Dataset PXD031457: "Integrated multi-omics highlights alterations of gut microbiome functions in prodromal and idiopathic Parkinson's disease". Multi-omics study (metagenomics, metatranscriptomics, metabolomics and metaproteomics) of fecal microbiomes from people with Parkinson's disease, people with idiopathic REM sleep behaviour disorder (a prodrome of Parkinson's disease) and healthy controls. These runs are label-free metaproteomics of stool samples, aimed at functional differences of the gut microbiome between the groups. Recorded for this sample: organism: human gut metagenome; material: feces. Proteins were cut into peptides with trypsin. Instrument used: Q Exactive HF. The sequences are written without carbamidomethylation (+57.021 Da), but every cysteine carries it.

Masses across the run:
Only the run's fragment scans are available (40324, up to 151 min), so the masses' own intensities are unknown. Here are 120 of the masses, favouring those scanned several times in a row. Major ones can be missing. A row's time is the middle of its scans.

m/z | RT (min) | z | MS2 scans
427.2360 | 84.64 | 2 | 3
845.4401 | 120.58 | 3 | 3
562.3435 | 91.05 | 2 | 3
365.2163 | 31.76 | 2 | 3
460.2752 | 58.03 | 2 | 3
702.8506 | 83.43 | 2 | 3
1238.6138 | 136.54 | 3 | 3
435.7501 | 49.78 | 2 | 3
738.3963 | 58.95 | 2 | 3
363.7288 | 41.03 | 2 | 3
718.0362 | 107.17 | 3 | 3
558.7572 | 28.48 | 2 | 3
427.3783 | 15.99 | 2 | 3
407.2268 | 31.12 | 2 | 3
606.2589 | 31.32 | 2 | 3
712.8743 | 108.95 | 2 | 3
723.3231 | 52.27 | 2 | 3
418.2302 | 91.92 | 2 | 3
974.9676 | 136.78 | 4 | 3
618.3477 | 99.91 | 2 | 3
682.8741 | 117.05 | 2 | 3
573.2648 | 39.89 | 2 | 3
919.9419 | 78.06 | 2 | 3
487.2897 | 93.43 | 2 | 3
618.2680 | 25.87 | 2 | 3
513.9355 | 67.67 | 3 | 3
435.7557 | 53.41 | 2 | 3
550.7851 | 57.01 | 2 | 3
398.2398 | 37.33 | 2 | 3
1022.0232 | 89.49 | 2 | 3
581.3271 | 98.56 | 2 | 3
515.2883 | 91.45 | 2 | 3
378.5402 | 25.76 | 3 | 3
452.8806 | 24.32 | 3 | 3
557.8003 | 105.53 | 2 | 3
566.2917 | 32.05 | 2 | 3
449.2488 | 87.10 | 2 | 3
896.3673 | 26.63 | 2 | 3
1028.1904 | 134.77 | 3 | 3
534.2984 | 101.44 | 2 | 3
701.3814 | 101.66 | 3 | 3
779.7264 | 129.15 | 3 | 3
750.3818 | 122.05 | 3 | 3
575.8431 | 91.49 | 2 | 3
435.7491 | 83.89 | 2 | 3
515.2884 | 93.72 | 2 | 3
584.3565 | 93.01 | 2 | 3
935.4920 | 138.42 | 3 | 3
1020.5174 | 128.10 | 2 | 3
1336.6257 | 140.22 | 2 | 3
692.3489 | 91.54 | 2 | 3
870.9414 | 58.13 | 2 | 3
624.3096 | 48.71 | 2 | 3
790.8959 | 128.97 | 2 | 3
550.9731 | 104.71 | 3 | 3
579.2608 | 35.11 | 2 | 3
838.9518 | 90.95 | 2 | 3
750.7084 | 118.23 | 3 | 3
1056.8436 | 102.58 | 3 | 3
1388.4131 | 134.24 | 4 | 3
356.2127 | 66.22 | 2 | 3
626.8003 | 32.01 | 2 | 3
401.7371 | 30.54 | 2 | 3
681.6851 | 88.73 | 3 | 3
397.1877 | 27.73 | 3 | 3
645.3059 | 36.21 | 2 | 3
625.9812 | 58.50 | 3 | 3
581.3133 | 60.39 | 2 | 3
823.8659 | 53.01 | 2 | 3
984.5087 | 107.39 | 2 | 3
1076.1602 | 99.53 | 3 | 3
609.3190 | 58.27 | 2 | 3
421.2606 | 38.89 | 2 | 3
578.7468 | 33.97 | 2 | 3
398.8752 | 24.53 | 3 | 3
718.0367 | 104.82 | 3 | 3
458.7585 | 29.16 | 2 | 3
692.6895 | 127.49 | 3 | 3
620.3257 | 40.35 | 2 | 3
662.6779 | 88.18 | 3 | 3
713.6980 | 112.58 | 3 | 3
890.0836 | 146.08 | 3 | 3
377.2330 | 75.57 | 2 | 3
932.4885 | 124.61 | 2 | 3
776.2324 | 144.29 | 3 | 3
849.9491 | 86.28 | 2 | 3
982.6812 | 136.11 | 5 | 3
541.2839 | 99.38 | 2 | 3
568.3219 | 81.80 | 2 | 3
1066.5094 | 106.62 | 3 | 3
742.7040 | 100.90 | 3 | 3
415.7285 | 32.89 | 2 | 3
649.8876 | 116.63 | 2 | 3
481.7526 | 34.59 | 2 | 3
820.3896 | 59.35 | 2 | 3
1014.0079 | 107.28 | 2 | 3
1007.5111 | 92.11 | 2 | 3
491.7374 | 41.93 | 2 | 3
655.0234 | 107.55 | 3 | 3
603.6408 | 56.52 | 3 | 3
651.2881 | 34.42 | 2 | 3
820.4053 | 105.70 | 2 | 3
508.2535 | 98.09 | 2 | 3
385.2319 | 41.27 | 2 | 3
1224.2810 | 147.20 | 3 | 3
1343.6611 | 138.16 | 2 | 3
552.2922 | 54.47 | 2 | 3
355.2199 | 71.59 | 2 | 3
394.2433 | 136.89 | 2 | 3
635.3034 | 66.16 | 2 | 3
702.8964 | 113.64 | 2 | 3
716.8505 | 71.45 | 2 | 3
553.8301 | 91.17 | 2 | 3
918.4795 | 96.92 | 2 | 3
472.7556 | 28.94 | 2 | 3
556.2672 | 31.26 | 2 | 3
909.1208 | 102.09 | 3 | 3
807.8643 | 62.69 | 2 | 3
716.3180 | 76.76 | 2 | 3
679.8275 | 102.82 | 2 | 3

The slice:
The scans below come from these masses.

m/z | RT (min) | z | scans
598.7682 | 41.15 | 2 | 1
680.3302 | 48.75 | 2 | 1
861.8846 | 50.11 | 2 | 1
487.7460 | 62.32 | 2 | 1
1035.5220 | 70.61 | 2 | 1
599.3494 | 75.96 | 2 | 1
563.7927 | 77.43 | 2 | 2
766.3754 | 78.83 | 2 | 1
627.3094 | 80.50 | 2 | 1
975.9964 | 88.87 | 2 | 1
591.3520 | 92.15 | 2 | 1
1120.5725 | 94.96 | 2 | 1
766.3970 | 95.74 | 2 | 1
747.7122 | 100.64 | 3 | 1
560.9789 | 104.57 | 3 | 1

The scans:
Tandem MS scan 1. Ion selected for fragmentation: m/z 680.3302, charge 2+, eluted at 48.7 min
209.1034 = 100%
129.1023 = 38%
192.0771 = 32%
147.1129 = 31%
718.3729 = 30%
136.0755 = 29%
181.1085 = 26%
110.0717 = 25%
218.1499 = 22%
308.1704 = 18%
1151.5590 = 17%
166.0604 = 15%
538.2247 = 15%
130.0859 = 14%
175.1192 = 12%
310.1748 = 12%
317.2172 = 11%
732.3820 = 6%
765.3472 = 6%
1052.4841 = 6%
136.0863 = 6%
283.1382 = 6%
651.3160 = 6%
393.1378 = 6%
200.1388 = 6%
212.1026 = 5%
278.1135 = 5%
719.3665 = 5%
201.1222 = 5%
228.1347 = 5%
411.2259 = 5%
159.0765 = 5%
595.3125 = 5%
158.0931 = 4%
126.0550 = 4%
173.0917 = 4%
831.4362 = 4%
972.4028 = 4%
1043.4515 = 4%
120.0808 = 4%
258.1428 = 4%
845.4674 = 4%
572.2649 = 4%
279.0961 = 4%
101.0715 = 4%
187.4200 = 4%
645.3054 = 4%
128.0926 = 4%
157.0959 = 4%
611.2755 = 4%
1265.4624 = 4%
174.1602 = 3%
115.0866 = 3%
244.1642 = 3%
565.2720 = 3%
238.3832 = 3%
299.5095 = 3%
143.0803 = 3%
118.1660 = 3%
Peptide call: AHVDDINYDVAK (almost certain)
Annotation: 147.1129: y(1)+, 218.1499: y(2)+, 317.2172: y(3)+, 595.3125: y(5)+, 1052.4841: y(9)+, 1151.5590: y(10)+, 209.1034: b(2)+, 308.1704: b(3)+, 538.2247: b(5)+, 651.3160: b(6)+, 765.3472: b(7)+, 1043.4515: b(9)+, 129.1023: y(1)-H2O+, 130.0859: y(1)-NH3+, 200.1388: y(2)-H2O+, 201.1222: y(2)-NH3+, 181.1085: a(2)+, 228.1347: int. IN, 278.1135: int. NY, 279.0961: int. YD, 393.1378: int. NYD, 110.0717: imm. H, 136.0755: imm. Y

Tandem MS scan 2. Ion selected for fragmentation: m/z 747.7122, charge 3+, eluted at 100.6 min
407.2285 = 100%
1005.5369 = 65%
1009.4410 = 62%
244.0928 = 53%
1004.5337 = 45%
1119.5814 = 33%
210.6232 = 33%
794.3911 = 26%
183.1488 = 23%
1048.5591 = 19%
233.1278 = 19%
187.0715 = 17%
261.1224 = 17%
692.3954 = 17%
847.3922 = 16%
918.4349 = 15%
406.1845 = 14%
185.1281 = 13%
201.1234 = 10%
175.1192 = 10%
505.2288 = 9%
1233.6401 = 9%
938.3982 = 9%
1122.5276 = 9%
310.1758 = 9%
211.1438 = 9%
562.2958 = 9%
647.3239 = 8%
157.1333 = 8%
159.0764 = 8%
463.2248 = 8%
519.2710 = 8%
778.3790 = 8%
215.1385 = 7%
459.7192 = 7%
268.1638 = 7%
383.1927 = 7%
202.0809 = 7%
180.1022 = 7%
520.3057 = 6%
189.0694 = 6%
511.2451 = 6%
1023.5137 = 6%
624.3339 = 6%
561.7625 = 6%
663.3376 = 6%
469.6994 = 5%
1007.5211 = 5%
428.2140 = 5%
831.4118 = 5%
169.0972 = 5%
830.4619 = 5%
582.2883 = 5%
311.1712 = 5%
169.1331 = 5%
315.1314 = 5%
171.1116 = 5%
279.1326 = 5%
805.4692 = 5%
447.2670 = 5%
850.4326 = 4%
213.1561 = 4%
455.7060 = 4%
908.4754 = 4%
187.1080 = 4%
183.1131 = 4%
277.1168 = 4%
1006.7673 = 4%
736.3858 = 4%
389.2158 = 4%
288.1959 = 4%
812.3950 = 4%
Peptide call: N[+0.9840]PIHVTDCALAGADIATIPYK (highly likely)
Annotation: 310.1758: y(2)+, 407.2285: y(3)+, 520.3057: y(4)+, 311.1712: y(5)++, 692.3954: y(6)+, 805.4692: y(7)+, 1048.5591: y(10)+, 1119.5814: y(11)+, 463.2248: b(4)+, 562.2958: b(5)+, 663.3376: b(6)+, 778.3790: b(7)+, 938.3982: b(8)+, 469.6994: b(8)++, 1009.4410: b(9)+, 505.2288: b(9)++, 1122.5276: b(10)+, 561.7625: b(10)++, 389.2158: y(3)-H2O+, 831.4118: y(16)-H2O++, 244.0928: int. GAD, 315.1314: int. AGAD, 447.2670: int. PIHV

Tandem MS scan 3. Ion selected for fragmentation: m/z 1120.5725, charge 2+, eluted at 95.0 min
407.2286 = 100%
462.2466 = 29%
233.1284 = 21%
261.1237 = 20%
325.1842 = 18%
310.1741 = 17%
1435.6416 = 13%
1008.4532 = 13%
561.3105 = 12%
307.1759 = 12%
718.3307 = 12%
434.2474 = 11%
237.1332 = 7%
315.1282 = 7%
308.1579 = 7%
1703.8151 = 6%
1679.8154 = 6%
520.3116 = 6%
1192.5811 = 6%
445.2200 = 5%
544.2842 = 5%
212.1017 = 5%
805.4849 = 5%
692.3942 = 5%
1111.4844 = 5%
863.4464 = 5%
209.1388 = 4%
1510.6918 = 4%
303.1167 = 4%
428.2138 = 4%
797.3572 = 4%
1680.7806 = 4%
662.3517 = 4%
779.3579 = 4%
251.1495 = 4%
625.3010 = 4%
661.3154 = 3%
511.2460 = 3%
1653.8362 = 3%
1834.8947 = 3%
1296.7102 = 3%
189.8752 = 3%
Against scan 2, the neutral mass is about 0.98 Da lighter. Shared peaks include scan 2's y(2)+, y(3)+, y(4)+, y(6)+ and y(7)+. Shifted by that mass: that scan's b(4)+ to 462.2466, b(5)+ to 561.3105, b(6)+ to 662.3517, b(9)+ to 1008.4532.
Peptide call: NPIHVTDCALAGADIATIPYK (almost certain)
Annotation: 310.1741: y(2)+, 407.2286: y(3)+, 520.3116: y(4)+, 692.3942: y(6)+, 805.4849: y(7)+, 1679.8154: y(16)+, 212.1017: b(2)+, 325.1842: b(3)+, 462.2466: b(4)+, 561.3105: b(5)+, 662.3517: b(6)+, 1008.4532: b(9)+, 1192.5811: b(11)+, 625.3010: b(12)++, 1435.6416: b(14)+, 718.3307: b(14)++, 307.1759: b(3)-H2O+, 308.1579: b(3)-NH3+, 445.2200: b(4)-NH3+, 544.2842: b(5)-NH3+, 1703.8151: b(17)-NH3+, 434.2474: a(4)+, 209.1388: int. HV-CO, 233.1284: int. PY-CO, 237.1332: int. HV, 251.1495: int. IH, 261.1237: int. PY, 315.1282: int. AGAD

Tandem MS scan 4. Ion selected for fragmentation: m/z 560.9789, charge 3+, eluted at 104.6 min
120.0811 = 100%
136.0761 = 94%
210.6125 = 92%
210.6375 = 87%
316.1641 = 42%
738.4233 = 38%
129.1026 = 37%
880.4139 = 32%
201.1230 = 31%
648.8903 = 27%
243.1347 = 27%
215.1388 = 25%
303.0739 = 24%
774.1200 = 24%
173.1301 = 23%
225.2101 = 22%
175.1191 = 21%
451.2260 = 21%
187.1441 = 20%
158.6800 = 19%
Peptide call: unknown

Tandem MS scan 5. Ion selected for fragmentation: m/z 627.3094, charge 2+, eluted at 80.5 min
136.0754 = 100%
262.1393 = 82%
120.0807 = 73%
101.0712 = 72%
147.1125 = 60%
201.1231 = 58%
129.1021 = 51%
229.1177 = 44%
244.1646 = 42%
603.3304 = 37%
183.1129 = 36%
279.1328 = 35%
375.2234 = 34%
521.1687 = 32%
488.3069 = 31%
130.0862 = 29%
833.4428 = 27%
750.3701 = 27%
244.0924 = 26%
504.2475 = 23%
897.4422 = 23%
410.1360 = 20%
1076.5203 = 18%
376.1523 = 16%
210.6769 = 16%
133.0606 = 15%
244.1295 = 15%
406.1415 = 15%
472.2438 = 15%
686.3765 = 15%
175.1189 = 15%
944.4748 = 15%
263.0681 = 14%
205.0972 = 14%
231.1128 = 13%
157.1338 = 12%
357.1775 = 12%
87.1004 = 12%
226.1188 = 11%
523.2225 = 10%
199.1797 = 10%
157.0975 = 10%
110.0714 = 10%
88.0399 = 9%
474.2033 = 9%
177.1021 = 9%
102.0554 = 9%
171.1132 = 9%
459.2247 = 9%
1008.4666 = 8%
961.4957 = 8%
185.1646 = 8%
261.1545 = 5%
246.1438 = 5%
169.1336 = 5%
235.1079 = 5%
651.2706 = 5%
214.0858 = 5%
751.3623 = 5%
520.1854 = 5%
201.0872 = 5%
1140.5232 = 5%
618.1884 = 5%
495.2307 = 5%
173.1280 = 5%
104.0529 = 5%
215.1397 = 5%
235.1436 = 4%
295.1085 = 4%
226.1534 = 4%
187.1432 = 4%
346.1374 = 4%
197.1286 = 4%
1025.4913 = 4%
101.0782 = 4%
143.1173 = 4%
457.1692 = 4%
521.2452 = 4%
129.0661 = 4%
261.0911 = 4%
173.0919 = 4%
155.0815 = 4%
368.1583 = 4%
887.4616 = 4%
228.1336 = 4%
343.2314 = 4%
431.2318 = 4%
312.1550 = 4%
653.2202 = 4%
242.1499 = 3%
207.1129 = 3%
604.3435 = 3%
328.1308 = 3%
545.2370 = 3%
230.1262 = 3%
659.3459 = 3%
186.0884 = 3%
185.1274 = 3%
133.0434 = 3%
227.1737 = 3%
Peptide call: LDQFM[+15.9949]DLIDK (almost certain)
Annotation: 147.1125: y(1)+, 262.1393: y(2)+, 375.2234: y(3)+, 488.3069: y(4)+, 603.3304: y(5)+, 750.3701: y(6)+, 897.4422: y(7)+, 1025.4913: y(8)+, 1140.5232: y(9)+, 229.1177: b(2)+, 357.1775: b(3)+, 504.2475: b(4)+, 129.1021: y(1)-H2O+, 130.0862: y(1)-NH3+, 244.1295: y(2)-H2O+, 686.3765: y(6)-CH4SO+, 833.4428: y(7)-CH4SO+, 961.4957: y(8)-CH4SO+, 1008.4666: y(8)-NH3+, 1076.5203: y(9)-CH4SO+, 201.1231: a(2)+, 376.1523: int. M[+15.9949]DL, 410.1360: int. FM[+15.9949]D, 523.2225: int. FM[+15.9949]DL, 88.0399: imm. D, 101.0712: imm. Q, 104.0529: imm. M, 120.0807: imm. F, 604.3435: y(5)+ 13C, 751.3623: y(6)+ 13C

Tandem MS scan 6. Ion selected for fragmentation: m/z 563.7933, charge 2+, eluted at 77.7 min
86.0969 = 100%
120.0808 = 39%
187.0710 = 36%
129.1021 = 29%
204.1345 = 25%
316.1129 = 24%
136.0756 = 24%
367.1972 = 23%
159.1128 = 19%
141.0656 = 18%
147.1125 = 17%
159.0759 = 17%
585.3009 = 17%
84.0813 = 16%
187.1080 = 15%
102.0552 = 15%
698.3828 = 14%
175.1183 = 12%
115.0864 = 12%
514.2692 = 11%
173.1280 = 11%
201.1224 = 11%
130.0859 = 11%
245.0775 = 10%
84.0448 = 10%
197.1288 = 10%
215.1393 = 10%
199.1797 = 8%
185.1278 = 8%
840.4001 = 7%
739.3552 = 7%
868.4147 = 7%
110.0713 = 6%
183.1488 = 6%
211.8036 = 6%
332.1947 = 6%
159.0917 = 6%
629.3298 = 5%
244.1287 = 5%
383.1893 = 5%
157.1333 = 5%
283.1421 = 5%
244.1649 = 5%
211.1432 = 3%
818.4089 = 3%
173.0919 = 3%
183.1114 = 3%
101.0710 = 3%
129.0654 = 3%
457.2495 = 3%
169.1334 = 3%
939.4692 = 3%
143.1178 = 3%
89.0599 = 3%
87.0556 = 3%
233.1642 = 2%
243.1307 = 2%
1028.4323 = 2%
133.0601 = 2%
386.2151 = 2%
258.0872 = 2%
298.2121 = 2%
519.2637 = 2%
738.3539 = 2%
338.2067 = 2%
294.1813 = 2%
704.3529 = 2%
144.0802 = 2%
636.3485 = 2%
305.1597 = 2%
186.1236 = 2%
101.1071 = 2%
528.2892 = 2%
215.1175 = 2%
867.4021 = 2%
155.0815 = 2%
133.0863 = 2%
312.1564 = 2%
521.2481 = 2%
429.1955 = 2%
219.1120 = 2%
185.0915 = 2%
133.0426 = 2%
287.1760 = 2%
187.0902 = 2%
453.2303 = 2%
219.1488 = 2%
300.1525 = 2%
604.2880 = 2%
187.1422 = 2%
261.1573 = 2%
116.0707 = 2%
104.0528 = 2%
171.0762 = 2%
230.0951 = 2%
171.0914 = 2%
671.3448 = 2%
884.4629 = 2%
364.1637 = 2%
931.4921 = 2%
Peptide call: ADEIIAFYGK (almost certain)
Annotation: 147.1125: y(1)+, 204.1345: y(2)+, 367.1972: y(3)+, 514.2692: y(4)+, 585.3009: y(5)+, 698.3828: y(6)+, 187.0710: b(2)+, 316.1129: b(3)+, 429.1955: b(4)+, 129.1021: y(1)-H2O+, 130.0859: y(1)-NH3+, 186.1236: y(2)-H2O+, 187.1080: y(2)-NH3+, 519.2637: y(9)-H2O++, 159.0759: a(2)+, 157.1333: int. IA-CO, 185.1278: int. IA, 215.1393: int. EI-CO, 219.1120: int. AF, 243.1307: int. EI, 245.0775: int. DE, 298.2121: int. IIA, 332.1947: int. IAF, 84.0448: imm. E-H2O, 84.0813: imm. K-NH3, 86.0969: imm. L/I, 101.1071: imm. K, 102.0552: imm. E, 120.0808: imm. F, 136.0756: imm. Y

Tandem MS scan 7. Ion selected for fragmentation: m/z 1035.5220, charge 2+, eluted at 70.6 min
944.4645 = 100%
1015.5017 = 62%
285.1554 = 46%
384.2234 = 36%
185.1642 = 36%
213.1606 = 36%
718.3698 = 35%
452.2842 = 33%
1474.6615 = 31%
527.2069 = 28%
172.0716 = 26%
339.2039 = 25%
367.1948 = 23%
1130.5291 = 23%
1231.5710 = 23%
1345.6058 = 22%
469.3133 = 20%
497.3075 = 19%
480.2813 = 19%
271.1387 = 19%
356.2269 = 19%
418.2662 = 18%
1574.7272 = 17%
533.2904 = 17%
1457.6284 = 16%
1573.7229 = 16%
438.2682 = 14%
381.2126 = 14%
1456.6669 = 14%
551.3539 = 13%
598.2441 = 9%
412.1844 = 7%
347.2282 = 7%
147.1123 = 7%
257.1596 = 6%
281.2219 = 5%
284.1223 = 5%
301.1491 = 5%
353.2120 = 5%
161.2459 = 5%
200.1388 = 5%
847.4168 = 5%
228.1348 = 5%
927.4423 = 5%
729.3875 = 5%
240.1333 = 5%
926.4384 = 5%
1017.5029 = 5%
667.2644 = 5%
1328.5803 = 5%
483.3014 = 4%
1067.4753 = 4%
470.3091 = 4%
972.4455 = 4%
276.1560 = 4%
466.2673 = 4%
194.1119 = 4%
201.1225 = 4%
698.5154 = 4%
Peptide call: LVGNLVENTDAPEGQDASLK (almost certain)
Annotation: 147.1123: y(1)+, 347.2282: y(3)+, 418.2662: y(4)+, 533.2904: y(5)+, 718.3698: y(7)+, 847.4168: y(8)+, 944.4645: y(9)+, 1015.5017: y(10)+, 1130.5291: y(11)+, 1231.5710: y(12)+, 1345.6058: y(13)+, 1474.6615: y(14)+, 1573.7229: y(15)+, 213.1606: b(2)+, 384.2234: b(4)+, 497.3075: b(5)+, 927.4423: y(9)-NH3+, 1328.5803: y(13)-NH3+, 1457.6284: y(14)-NH3+, 367.1948: b(4)-NH3+, 480.2813: b(5)-NH3+, 185.1642: a(2)+, 356.2269: a(4)+, 469.3133: a(5)+, 172.0716: int. GN, 200.1388: int. NL-CO, 201.1225: int. SL, 228.1348: int. NL, 271.1387: int. VGN, 284.1223: int. DAP, 285.1554: int. GNL, 412.1844: int. PEGQ, 527.2069: int. PEGQD, 598.2441: int. PEGQDA, 470.3091: a(5)+ 13C, 1574.7272: y(15)+ 13C

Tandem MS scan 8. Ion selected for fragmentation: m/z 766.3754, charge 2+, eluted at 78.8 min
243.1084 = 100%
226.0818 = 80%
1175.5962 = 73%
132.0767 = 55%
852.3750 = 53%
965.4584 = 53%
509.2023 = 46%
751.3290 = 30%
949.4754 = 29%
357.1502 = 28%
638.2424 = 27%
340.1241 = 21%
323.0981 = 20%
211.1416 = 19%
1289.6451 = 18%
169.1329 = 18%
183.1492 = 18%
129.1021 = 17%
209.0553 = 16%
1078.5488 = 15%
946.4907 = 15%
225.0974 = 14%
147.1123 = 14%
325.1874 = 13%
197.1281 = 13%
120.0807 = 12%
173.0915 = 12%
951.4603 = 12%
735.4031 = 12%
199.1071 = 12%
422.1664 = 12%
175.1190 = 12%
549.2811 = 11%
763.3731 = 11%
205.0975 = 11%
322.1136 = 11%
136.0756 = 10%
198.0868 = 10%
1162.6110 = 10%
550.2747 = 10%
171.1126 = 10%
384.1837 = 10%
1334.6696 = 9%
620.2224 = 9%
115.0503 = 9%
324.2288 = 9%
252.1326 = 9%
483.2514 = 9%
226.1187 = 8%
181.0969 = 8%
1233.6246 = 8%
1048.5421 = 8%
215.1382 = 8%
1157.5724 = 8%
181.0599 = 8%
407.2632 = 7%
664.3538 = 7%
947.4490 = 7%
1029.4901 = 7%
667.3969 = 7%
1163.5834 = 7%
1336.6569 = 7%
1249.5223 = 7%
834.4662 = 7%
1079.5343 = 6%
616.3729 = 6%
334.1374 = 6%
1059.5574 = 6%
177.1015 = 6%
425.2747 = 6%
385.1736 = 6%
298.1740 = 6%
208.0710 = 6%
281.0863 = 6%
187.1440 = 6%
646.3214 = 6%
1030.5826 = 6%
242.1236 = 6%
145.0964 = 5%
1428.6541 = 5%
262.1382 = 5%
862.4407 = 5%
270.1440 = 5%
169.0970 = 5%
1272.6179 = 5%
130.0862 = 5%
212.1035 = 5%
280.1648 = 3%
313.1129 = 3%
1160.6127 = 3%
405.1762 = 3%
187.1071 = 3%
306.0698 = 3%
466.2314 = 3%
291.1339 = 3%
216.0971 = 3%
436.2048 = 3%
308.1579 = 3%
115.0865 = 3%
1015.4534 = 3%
Peptide call: NQNPILTLESCDK (almost certain)
Annotation: 147.1123: y(1)+, 262.1382: y(2)+, 422.1664: y(3)+, 509.2023: y(4)+, 638.2424: y(5)+, 751.3290: y(6)+, 852.3750: y(7)+, 965.4584: y(8)+, 1078.5488: y(9)+, 1175.5962: y(10)+, 1289.6451: y(11)+, 243.1084: b(2)+, 357.1502: b(3)+, 129.1021: y(1)-H2O+, 130.0862: y(1)-NH3+, 947.4490: y(8)-H2O+, 1157.5724: y(10)-H2O+, 1272.6179: y(11)-NH3+, 225.0974: b(2)-H2O+, 226.0818: b(2)-NH3+, 340.1241: b(3)-NH3+, 549.2811: b(5)-H2O+, 183.1492: int. PI-CO, 187.1440: int. LT-CO, 197.1281: int. LT-H2O, 211.1416: int. PI, 212.1035: int. NP, 215.1382: int. LT, 324.2288: int. PIL, 325.1874: int. NPI, 425.2747: int. PILT, 667.3969: int. PILTLE, 1079.5343: y(9)+ 13C

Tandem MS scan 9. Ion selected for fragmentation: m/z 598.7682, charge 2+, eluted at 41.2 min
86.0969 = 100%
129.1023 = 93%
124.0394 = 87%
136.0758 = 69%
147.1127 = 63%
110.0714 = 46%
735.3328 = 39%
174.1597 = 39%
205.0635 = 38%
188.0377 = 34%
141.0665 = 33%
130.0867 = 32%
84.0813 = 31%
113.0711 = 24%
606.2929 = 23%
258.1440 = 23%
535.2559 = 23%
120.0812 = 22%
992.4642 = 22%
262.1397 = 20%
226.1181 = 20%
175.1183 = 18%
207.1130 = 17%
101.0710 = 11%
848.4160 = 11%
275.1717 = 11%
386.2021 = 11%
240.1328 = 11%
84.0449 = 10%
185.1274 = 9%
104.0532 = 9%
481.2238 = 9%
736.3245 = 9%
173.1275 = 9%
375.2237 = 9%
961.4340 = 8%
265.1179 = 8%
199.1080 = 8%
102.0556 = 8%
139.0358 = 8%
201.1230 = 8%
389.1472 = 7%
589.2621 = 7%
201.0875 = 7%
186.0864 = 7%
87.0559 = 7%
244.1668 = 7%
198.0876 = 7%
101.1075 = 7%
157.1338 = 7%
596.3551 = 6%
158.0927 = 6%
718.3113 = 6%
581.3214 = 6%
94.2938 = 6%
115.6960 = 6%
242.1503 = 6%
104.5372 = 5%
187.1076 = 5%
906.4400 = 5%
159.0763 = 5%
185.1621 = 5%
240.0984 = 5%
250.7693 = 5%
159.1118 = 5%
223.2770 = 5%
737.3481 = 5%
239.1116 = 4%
Peptide call: GM[+15.9949]GSLEAMEQK (almost certain)
Annotation: 147.1127: y(1)+, 275.1717: y(2)+, 535.2559: y(4)+, 606.2929: y(5)+, 735.3328: y(6)+, 848.4160: y(7)+, 992.4642: y(9)+, 205.0635: b(2)+, 129.1023: y(1)-H2O+, 130.0867: y(1)-NH3+, 258.1440: y(2)-NH3+, 386.2021: y(3)-H2O+, 589.2621: y(5)-NH3+, 718.3113: y(6)-NH3+, 141.0665: b(2)-CH4SO+, 198.0876: b(3)-CH4SO+, 389.1472: int. MEQ, 84.0449: imm. E-H2O, 84.0813: imm. K-NH3, 86.0969: imm. L/I, 101.0710: imm. Q, 101.1075: imm. K, 102.0556: imm. E, 104.0532: imm. M, 736.3245: y(6)+ 13C

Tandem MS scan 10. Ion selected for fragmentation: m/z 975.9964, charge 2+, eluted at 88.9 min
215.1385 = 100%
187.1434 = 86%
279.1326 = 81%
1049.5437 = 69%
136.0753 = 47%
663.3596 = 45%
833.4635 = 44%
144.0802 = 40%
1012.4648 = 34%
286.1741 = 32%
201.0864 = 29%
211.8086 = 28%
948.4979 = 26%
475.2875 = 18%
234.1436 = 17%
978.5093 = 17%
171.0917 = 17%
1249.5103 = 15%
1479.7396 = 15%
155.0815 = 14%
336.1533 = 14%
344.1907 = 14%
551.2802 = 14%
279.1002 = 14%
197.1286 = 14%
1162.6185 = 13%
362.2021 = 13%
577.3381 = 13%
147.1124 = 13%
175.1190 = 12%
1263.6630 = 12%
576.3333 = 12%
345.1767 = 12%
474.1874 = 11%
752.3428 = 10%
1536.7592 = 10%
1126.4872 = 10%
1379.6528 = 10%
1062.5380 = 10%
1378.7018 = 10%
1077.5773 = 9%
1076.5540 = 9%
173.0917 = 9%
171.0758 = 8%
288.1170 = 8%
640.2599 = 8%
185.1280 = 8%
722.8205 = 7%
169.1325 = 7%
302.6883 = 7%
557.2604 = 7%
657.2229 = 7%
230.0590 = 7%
Peptide call: TLAEGTDTLTDGLSTLQSK (almost certain)
Annotation: 147.1124: y(1)+, 234.1436: y(2)+, 362.2021: y(3)+, 475.2875: y(4)+, 576.3333: y(5)+, 663.3596: y(6)+, 833.4635: y(8)+, 948.4979: y(9)+, 1049.5437: y(10)+, 1162.6185: y(11)+, 1263.6630: y(12)+, 1378.7018: y(13)+, 1479.7396: y(14)+, 1536.7592: y(15)+, 215.1385: b(2)+, 286.1741: b(3)+, 344.1907: y(3)-H2O+, 345.1767: y(3)-NH3+, 197.1286: b(2)-H2O+, 187.1434: a(2)+, 173.0917: int. AE-CO, 185.1280: int. LA, 201.0864: int. AE, 288.1170: int. EGT

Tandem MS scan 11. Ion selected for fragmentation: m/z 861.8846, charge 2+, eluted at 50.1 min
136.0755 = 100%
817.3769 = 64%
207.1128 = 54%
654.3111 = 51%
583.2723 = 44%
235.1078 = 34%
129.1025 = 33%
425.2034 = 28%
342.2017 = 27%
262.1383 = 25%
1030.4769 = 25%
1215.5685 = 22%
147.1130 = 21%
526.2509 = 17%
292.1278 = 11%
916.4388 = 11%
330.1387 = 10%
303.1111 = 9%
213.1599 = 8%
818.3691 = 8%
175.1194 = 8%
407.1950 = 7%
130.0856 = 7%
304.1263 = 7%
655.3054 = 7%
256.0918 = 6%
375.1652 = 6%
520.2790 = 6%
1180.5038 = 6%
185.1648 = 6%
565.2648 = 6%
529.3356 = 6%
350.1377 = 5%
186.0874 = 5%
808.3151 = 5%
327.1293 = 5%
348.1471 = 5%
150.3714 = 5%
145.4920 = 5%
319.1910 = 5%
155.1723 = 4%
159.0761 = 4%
Peptide call: YAGTDGQNVYAGTYDK (almost certain)
Annotation: 147.1130: y(1)+, 262.1383: y(2)+, 425.2034: y(3)+, 526.2509: y(4)+, 583.2723: y(5)+, 654.3111: y(6)+, 817.3769: y(7)+, 916.4388: y(8)+, 1030.4769: y(9)+, 1215.5685: y(11)+, 235.1078: b(2)+, 292.1278: b(3)+, 129.1025: y(1)-H2O+, 130.0856: y(1)-NH3+, 407.1950: y(3)-H2O+, 565.2648: y(5)-H2O+, 375.1652: b(4)-H2O+, 1180.5038: b(12)-NH3+, 207.1128: a(2)+, 159.0761: int. GT, 186.0874: int. GQ, 136.0755: imm. Y, 655.3054: y(6)+ 13C, 818.3691: y(7)+ 13C

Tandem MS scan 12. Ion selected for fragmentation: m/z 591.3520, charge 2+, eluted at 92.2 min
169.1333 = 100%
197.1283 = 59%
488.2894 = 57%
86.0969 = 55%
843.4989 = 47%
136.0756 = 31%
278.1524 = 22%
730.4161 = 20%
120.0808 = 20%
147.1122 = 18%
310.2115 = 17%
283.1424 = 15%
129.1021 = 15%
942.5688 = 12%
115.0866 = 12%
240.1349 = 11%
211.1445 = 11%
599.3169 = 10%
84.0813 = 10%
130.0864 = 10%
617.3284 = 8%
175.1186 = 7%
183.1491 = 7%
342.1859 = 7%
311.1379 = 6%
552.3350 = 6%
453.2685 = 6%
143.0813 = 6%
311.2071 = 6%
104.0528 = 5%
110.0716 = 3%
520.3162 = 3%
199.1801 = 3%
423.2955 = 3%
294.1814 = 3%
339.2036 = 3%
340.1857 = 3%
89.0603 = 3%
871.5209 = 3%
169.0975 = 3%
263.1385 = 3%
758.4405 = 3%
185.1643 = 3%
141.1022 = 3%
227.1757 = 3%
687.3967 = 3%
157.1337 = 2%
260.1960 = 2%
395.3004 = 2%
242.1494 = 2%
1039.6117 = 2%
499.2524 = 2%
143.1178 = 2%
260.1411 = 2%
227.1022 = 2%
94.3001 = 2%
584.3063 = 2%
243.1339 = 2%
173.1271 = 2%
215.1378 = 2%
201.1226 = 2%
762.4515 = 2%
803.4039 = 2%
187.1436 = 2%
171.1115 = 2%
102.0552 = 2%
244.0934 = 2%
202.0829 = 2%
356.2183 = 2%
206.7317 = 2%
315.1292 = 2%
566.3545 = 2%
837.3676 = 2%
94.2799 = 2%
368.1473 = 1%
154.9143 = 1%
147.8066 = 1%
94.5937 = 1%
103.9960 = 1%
Peptide call: AAPVLLEPIMK (almost certain)
Annotation: 147.1122: y(1)+, 278.1524: y(2)+, 488.2894: y(4)+, 617.3284: y(5)+, 730.4161: y(6)+, 843.4989: y(7)+, 942.5688: y(8)+, 1039.6117: y(9)+, 520.3162: y(9)++, 143.0813: b(2)+, 240.1349: b(3)+, 339.2036: b(4)+, 129.1021: y(1)-H2O+, 130.0864: y(1)-NH3+, 260.1411: y(2)-H2O+, 599.3169: y(5)-H2O+, 115.0866: a(2)+, 311.2071: a(4)+, 141.1022: int. AP-CO, 169.0975: int. AP, 169.1333: int. PV-CO, 183.1491: int. PI-CO, 197.1283: int. PV, 199.1801: int. LL-CO, 211.1445: int. PI, 215.1378: int. LE-CO, 227.1022: int. EP, 227.1757: int. LL, 243.1339: int. LE, 310.2115: int. PVL, 340.1857: int. LEP, 342.1859: int. PIM, 356.2183: int. LLE, 423.2955: int. PVLL, 453.2685: int. LLEP, 552.3350: int. PVLLE, 84.0813: imm. K-NH3, 86.0969: imm. L/I, 102.0552: imm. E, 104.0528: imm. M

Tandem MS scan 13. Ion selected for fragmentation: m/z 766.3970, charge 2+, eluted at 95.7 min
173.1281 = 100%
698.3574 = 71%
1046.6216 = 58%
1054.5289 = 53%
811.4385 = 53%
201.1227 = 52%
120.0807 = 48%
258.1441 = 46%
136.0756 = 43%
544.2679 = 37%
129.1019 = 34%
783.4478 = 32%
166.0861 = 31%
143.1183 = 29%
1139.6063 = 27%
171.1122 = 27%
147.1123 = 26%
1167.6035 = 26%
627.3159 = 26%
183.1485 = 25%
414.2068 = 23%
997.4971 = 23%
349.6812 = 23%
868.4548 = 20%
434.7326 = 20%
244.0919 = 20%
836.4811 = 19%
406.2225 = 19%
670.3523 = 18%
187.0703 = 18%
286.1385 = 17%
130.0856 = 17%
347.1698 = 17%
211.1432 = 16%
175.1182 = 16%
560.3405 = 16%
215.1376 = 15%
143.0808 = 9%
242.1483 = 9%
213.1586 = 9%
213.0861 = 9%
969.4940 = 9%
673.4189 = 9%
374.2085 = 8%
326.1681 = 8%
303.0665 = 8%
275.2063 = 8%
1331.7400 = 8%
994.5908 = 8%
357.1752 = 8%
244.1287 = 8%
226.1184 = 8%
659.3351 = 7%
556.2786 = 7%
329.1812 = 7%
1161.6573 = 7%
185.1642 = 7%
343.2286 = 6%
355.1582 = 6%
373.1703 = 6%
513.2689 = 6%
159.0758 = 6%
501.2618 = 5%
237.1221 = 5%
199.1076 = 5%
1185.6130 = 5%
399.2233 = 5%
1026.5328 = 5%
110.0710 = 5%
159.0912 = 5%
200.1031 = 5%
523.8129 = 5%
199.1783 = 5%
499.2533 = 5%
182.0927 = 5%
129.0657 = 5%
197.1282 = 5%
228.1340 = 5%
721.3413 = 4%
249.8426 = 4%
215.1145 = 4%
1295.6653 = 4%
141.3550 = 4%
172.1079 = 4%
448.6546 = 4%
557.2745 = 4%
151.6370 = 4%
Peptide call: RAADAAAAIGEGLQAF (almost certain)
Annotation: 166.0861: y(1)+, 237.1221: y(2)+, 721.3413: y(7)+, 414.2068: b(4)+, 556.2786: b(6)+, 627.3159: b(7)+, 698.3574: b(8)+, 349.6812: b(8)++, 811.4385: b(9)+, 406.2225: b(9)++, 868.4548: b(10)+, 434.7326: b(10)++, 997.4971: b(11)+, 499.2533: b(11)++, 1054.5289: b(12)+, 1167.6035: b(13)+, 1295.6653: b(14)+, 347.1698: y(3)-H2O+, 670.3523: a(8)+, 783.4478: a(9)+, 969.4940: a(11)+, 1026.5328: a(12)+, 1139.6063: a(13)+, 242.1483: int. AIG, 244.0919: int. GEG, 357.1752: int. IGEG, 120.0807: imm. F, 557.2745: b(6)+ 13C

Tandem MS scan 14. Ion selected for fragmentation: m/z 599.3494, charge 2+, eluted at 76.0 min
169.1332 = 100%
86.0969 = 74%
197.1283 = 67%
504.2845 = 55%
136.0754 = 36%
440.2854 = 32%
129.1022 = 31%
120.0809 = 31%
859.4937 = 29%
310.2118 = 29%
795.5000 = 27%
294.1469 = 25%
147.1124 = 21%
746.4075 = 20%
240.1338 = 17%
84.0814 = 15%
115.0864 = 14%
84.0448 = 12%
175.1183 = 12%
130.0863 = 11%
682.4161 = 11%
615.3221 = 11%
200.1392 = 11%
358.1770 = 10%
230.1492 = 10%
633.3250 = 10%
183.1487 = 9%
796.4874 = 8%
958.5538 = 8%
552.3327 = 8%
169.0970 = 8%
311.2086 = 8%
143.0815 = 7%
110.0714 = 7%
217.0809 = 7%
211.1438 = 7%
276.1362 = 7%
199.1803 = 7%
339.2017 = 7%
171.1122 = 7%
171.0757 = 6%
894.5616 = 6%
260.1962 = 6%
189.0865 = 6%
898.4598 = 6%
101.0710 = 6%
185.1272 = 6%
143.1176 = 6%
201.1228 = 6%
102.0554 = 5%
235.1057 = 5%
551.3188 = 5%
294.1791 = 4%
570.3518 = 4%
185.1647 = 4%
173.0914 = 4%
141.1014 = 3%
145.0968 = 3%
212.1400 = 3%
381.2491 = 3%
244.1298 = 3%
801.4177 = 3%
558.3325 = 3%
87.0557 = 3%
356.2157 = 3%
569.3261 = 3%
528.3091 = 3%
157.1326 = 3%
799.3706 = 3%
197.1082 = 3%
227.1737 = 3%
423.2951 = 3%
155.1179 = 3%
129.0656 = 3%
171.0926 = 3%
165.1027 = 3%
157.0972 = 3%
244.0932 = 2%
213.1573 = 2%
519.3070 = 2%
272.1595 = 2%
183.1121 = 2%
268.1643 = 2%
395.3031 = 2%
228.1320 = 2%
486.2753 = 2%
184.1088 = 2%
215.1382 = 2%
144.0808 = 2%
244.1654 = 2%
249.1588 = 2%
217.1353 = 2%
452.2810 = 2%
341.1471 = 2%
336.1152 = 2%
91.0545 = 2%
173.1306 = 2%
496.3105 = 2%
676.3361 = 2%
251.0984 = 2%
Against scan 12, the neutral mass is about 15.99 Da heavier. The peaks in common include scan 12's b(2)+, b(3)+, b(4)+ and y(1)+. Moved by the same mass: that scan's y(2)+ to 294.1469, y(4)+ to 504.2845, y(5)+ to 633.3250, y(6)+ to 746.4075, y(7)+ to 859.4937.
Peptide call: AAPVLLEPIM[+15.9949]K (almost certain)
Annotation: 147.1124: y(1)+, 294.1469: y(2)+, 504.2845: y(4)+, 633.3250: y(5)+, 746.4075: y(6)+, 859.4937: y(7)+, 958.5538: y(8)+, 528.3091: y(9)++, 143.0815: b(2)+, 240.1338: b(3)+, 339.2017: b(4)+, 452.2810: b(5)+, 129.1022: y(1)-H2O+, 130.0863: y(1)-NH3+, 230.1492: y(2)-CH4SO+, 276.1362: y(2)-H2O+, 440.2854: y(4)-CH4SO+, 486.2753: y(4)-H2O+, 569.3261: y(5)-CH4SO+, 615.3221: y(5)-H2O+, 682.4161: y(6)-CH4SO+, 795.5000: y(7)-CH4SO+, 894.5616: y(8)-CH4SO+, 496.3105: y(9)-CH4SO++, 519.3070: y(9)-H2O++, 115.0864: a(2)+, 212.1400: a(3)+, 311.2086: a(4)+, 268.1643: int. APV, 310.2118: int. PVL, 356.2157: int. LLE, 358.1770: int. PIM[+15.9949], 381.2491: int. APVL, 423.2951: int. PVLL, 552.3327: int. PVLLE, 84.0448: imm. E-H2O, 84.0814: imm. K-NH3, 86.0969: imm. L/I, 102.0554: imm. E

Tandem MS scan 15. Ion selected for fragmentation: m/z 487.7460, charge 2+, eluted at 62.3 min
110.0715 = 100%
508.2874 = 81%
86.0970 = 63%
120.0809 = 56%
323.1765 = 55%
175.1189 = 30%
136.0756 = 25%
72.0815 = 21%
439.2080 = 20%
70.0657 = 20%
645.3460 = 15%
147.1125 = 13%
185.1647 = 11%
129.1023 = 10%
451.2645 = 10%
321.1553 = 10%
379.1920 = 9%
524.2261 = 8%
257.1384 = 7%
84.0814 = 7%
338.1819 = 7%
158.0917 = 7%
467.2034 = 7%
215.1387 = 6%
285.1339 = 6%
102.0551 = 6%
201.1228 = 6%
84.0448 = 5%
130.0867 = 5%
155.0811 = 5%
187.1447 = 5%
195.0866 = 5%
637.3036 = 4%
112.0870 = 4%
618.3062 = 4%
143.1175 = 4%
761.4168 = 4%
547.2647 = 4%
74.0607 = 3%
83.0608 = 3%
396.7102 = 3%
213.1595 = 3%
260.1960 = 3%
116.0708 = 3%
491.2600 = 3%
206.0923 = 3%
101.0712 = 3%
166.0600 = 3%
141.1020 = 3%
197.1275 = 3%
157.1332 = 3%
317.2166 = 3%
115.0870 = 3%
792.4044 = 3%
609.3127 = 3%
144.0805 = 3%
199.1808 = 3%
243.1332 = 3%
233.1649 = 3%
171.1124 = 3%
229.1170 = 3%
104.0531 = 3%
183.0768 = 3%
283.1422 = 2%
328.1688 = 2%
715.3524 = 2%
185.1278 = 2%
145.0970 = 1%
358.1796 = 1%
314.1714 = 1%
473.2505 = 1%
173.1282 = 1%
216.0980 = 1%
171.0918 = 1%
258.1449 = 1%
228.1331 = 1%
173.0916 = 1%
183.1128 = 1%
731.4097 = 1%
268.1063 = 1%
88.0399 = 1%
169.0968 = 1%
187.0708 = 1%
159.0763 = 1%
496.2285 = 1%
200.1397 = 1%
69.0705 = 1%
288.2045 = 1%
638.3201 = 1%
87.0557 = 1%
Peptide call: [-17.0265]-QAFHGLYR (almost certain)
Annotation: 175.1189: y(1)+, 338.1819: y(2)+, 451.2645: y(3)+, 508.2874: y(4)+, 645.3460: y(5)+, 323.1765: y(5)++, 396.7102: y(6)++, 183.0768: b(2)+, 467.2034: b(4)+, 524.2261: b(5)+, 637.3036: b(6)+, 158.0917: y(1)-NH3+, 321.1553: y(2)-NH3+, 491.2600: y(4)-NH3+, 84.0448: a(1)+, 155.0811: a(2)+, 439.2080: a(4)+, 496.2285: a(5)+, 609.3127: a(6)+, 143.1175: int. GL-CO, 171.1124: int. GL, 195.0866: int. HG, 257.1384: int. FH-CO, 285.1339: int. FH, 86.0970: imm. L/I, 101.0712: imm. Q, 110.0715: imm. H, 112.0870: imm. R-NH3, 120.0809: imm. F, 136.0756: imm. Y, 258.1449: int. FH-CO 13C

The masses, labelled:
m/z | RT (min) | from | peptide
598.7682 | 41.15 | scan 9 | GM[+15.9949]GSLEAMEQK
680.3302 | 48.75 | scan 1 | AHVDDINYDVAK
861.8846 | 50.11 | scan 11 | YAGTDGQNVYAGTYDK
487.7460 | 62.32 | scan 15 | [-17.0265]-QAFHGLYR
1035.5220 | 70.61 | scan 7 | LVGNLVENTDAPEGQDASLK
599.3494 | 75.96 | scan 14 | AAPVLLEPIM[+15.9949]K
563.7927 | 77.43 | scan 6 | ADEIIAFYGK
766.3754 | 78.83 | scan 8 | NQNPILTLESCDK
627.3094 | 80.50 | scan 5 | LDQFM[+15.9949]DLIDK
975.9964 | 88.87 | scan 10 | TLAEGTDTLTDGLSTLQSK
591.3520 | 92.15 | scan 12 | AAPVLLEPIMK
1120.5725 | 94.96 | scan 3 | NPIHVTDCALAGADIATIPYK
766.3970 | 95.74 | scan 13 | RAADAAAAIGEGLQAF
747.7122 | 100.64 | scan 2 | N[+0.9840]PIHVTDCALAGADIATIPYK
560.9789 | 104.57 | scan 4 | unknown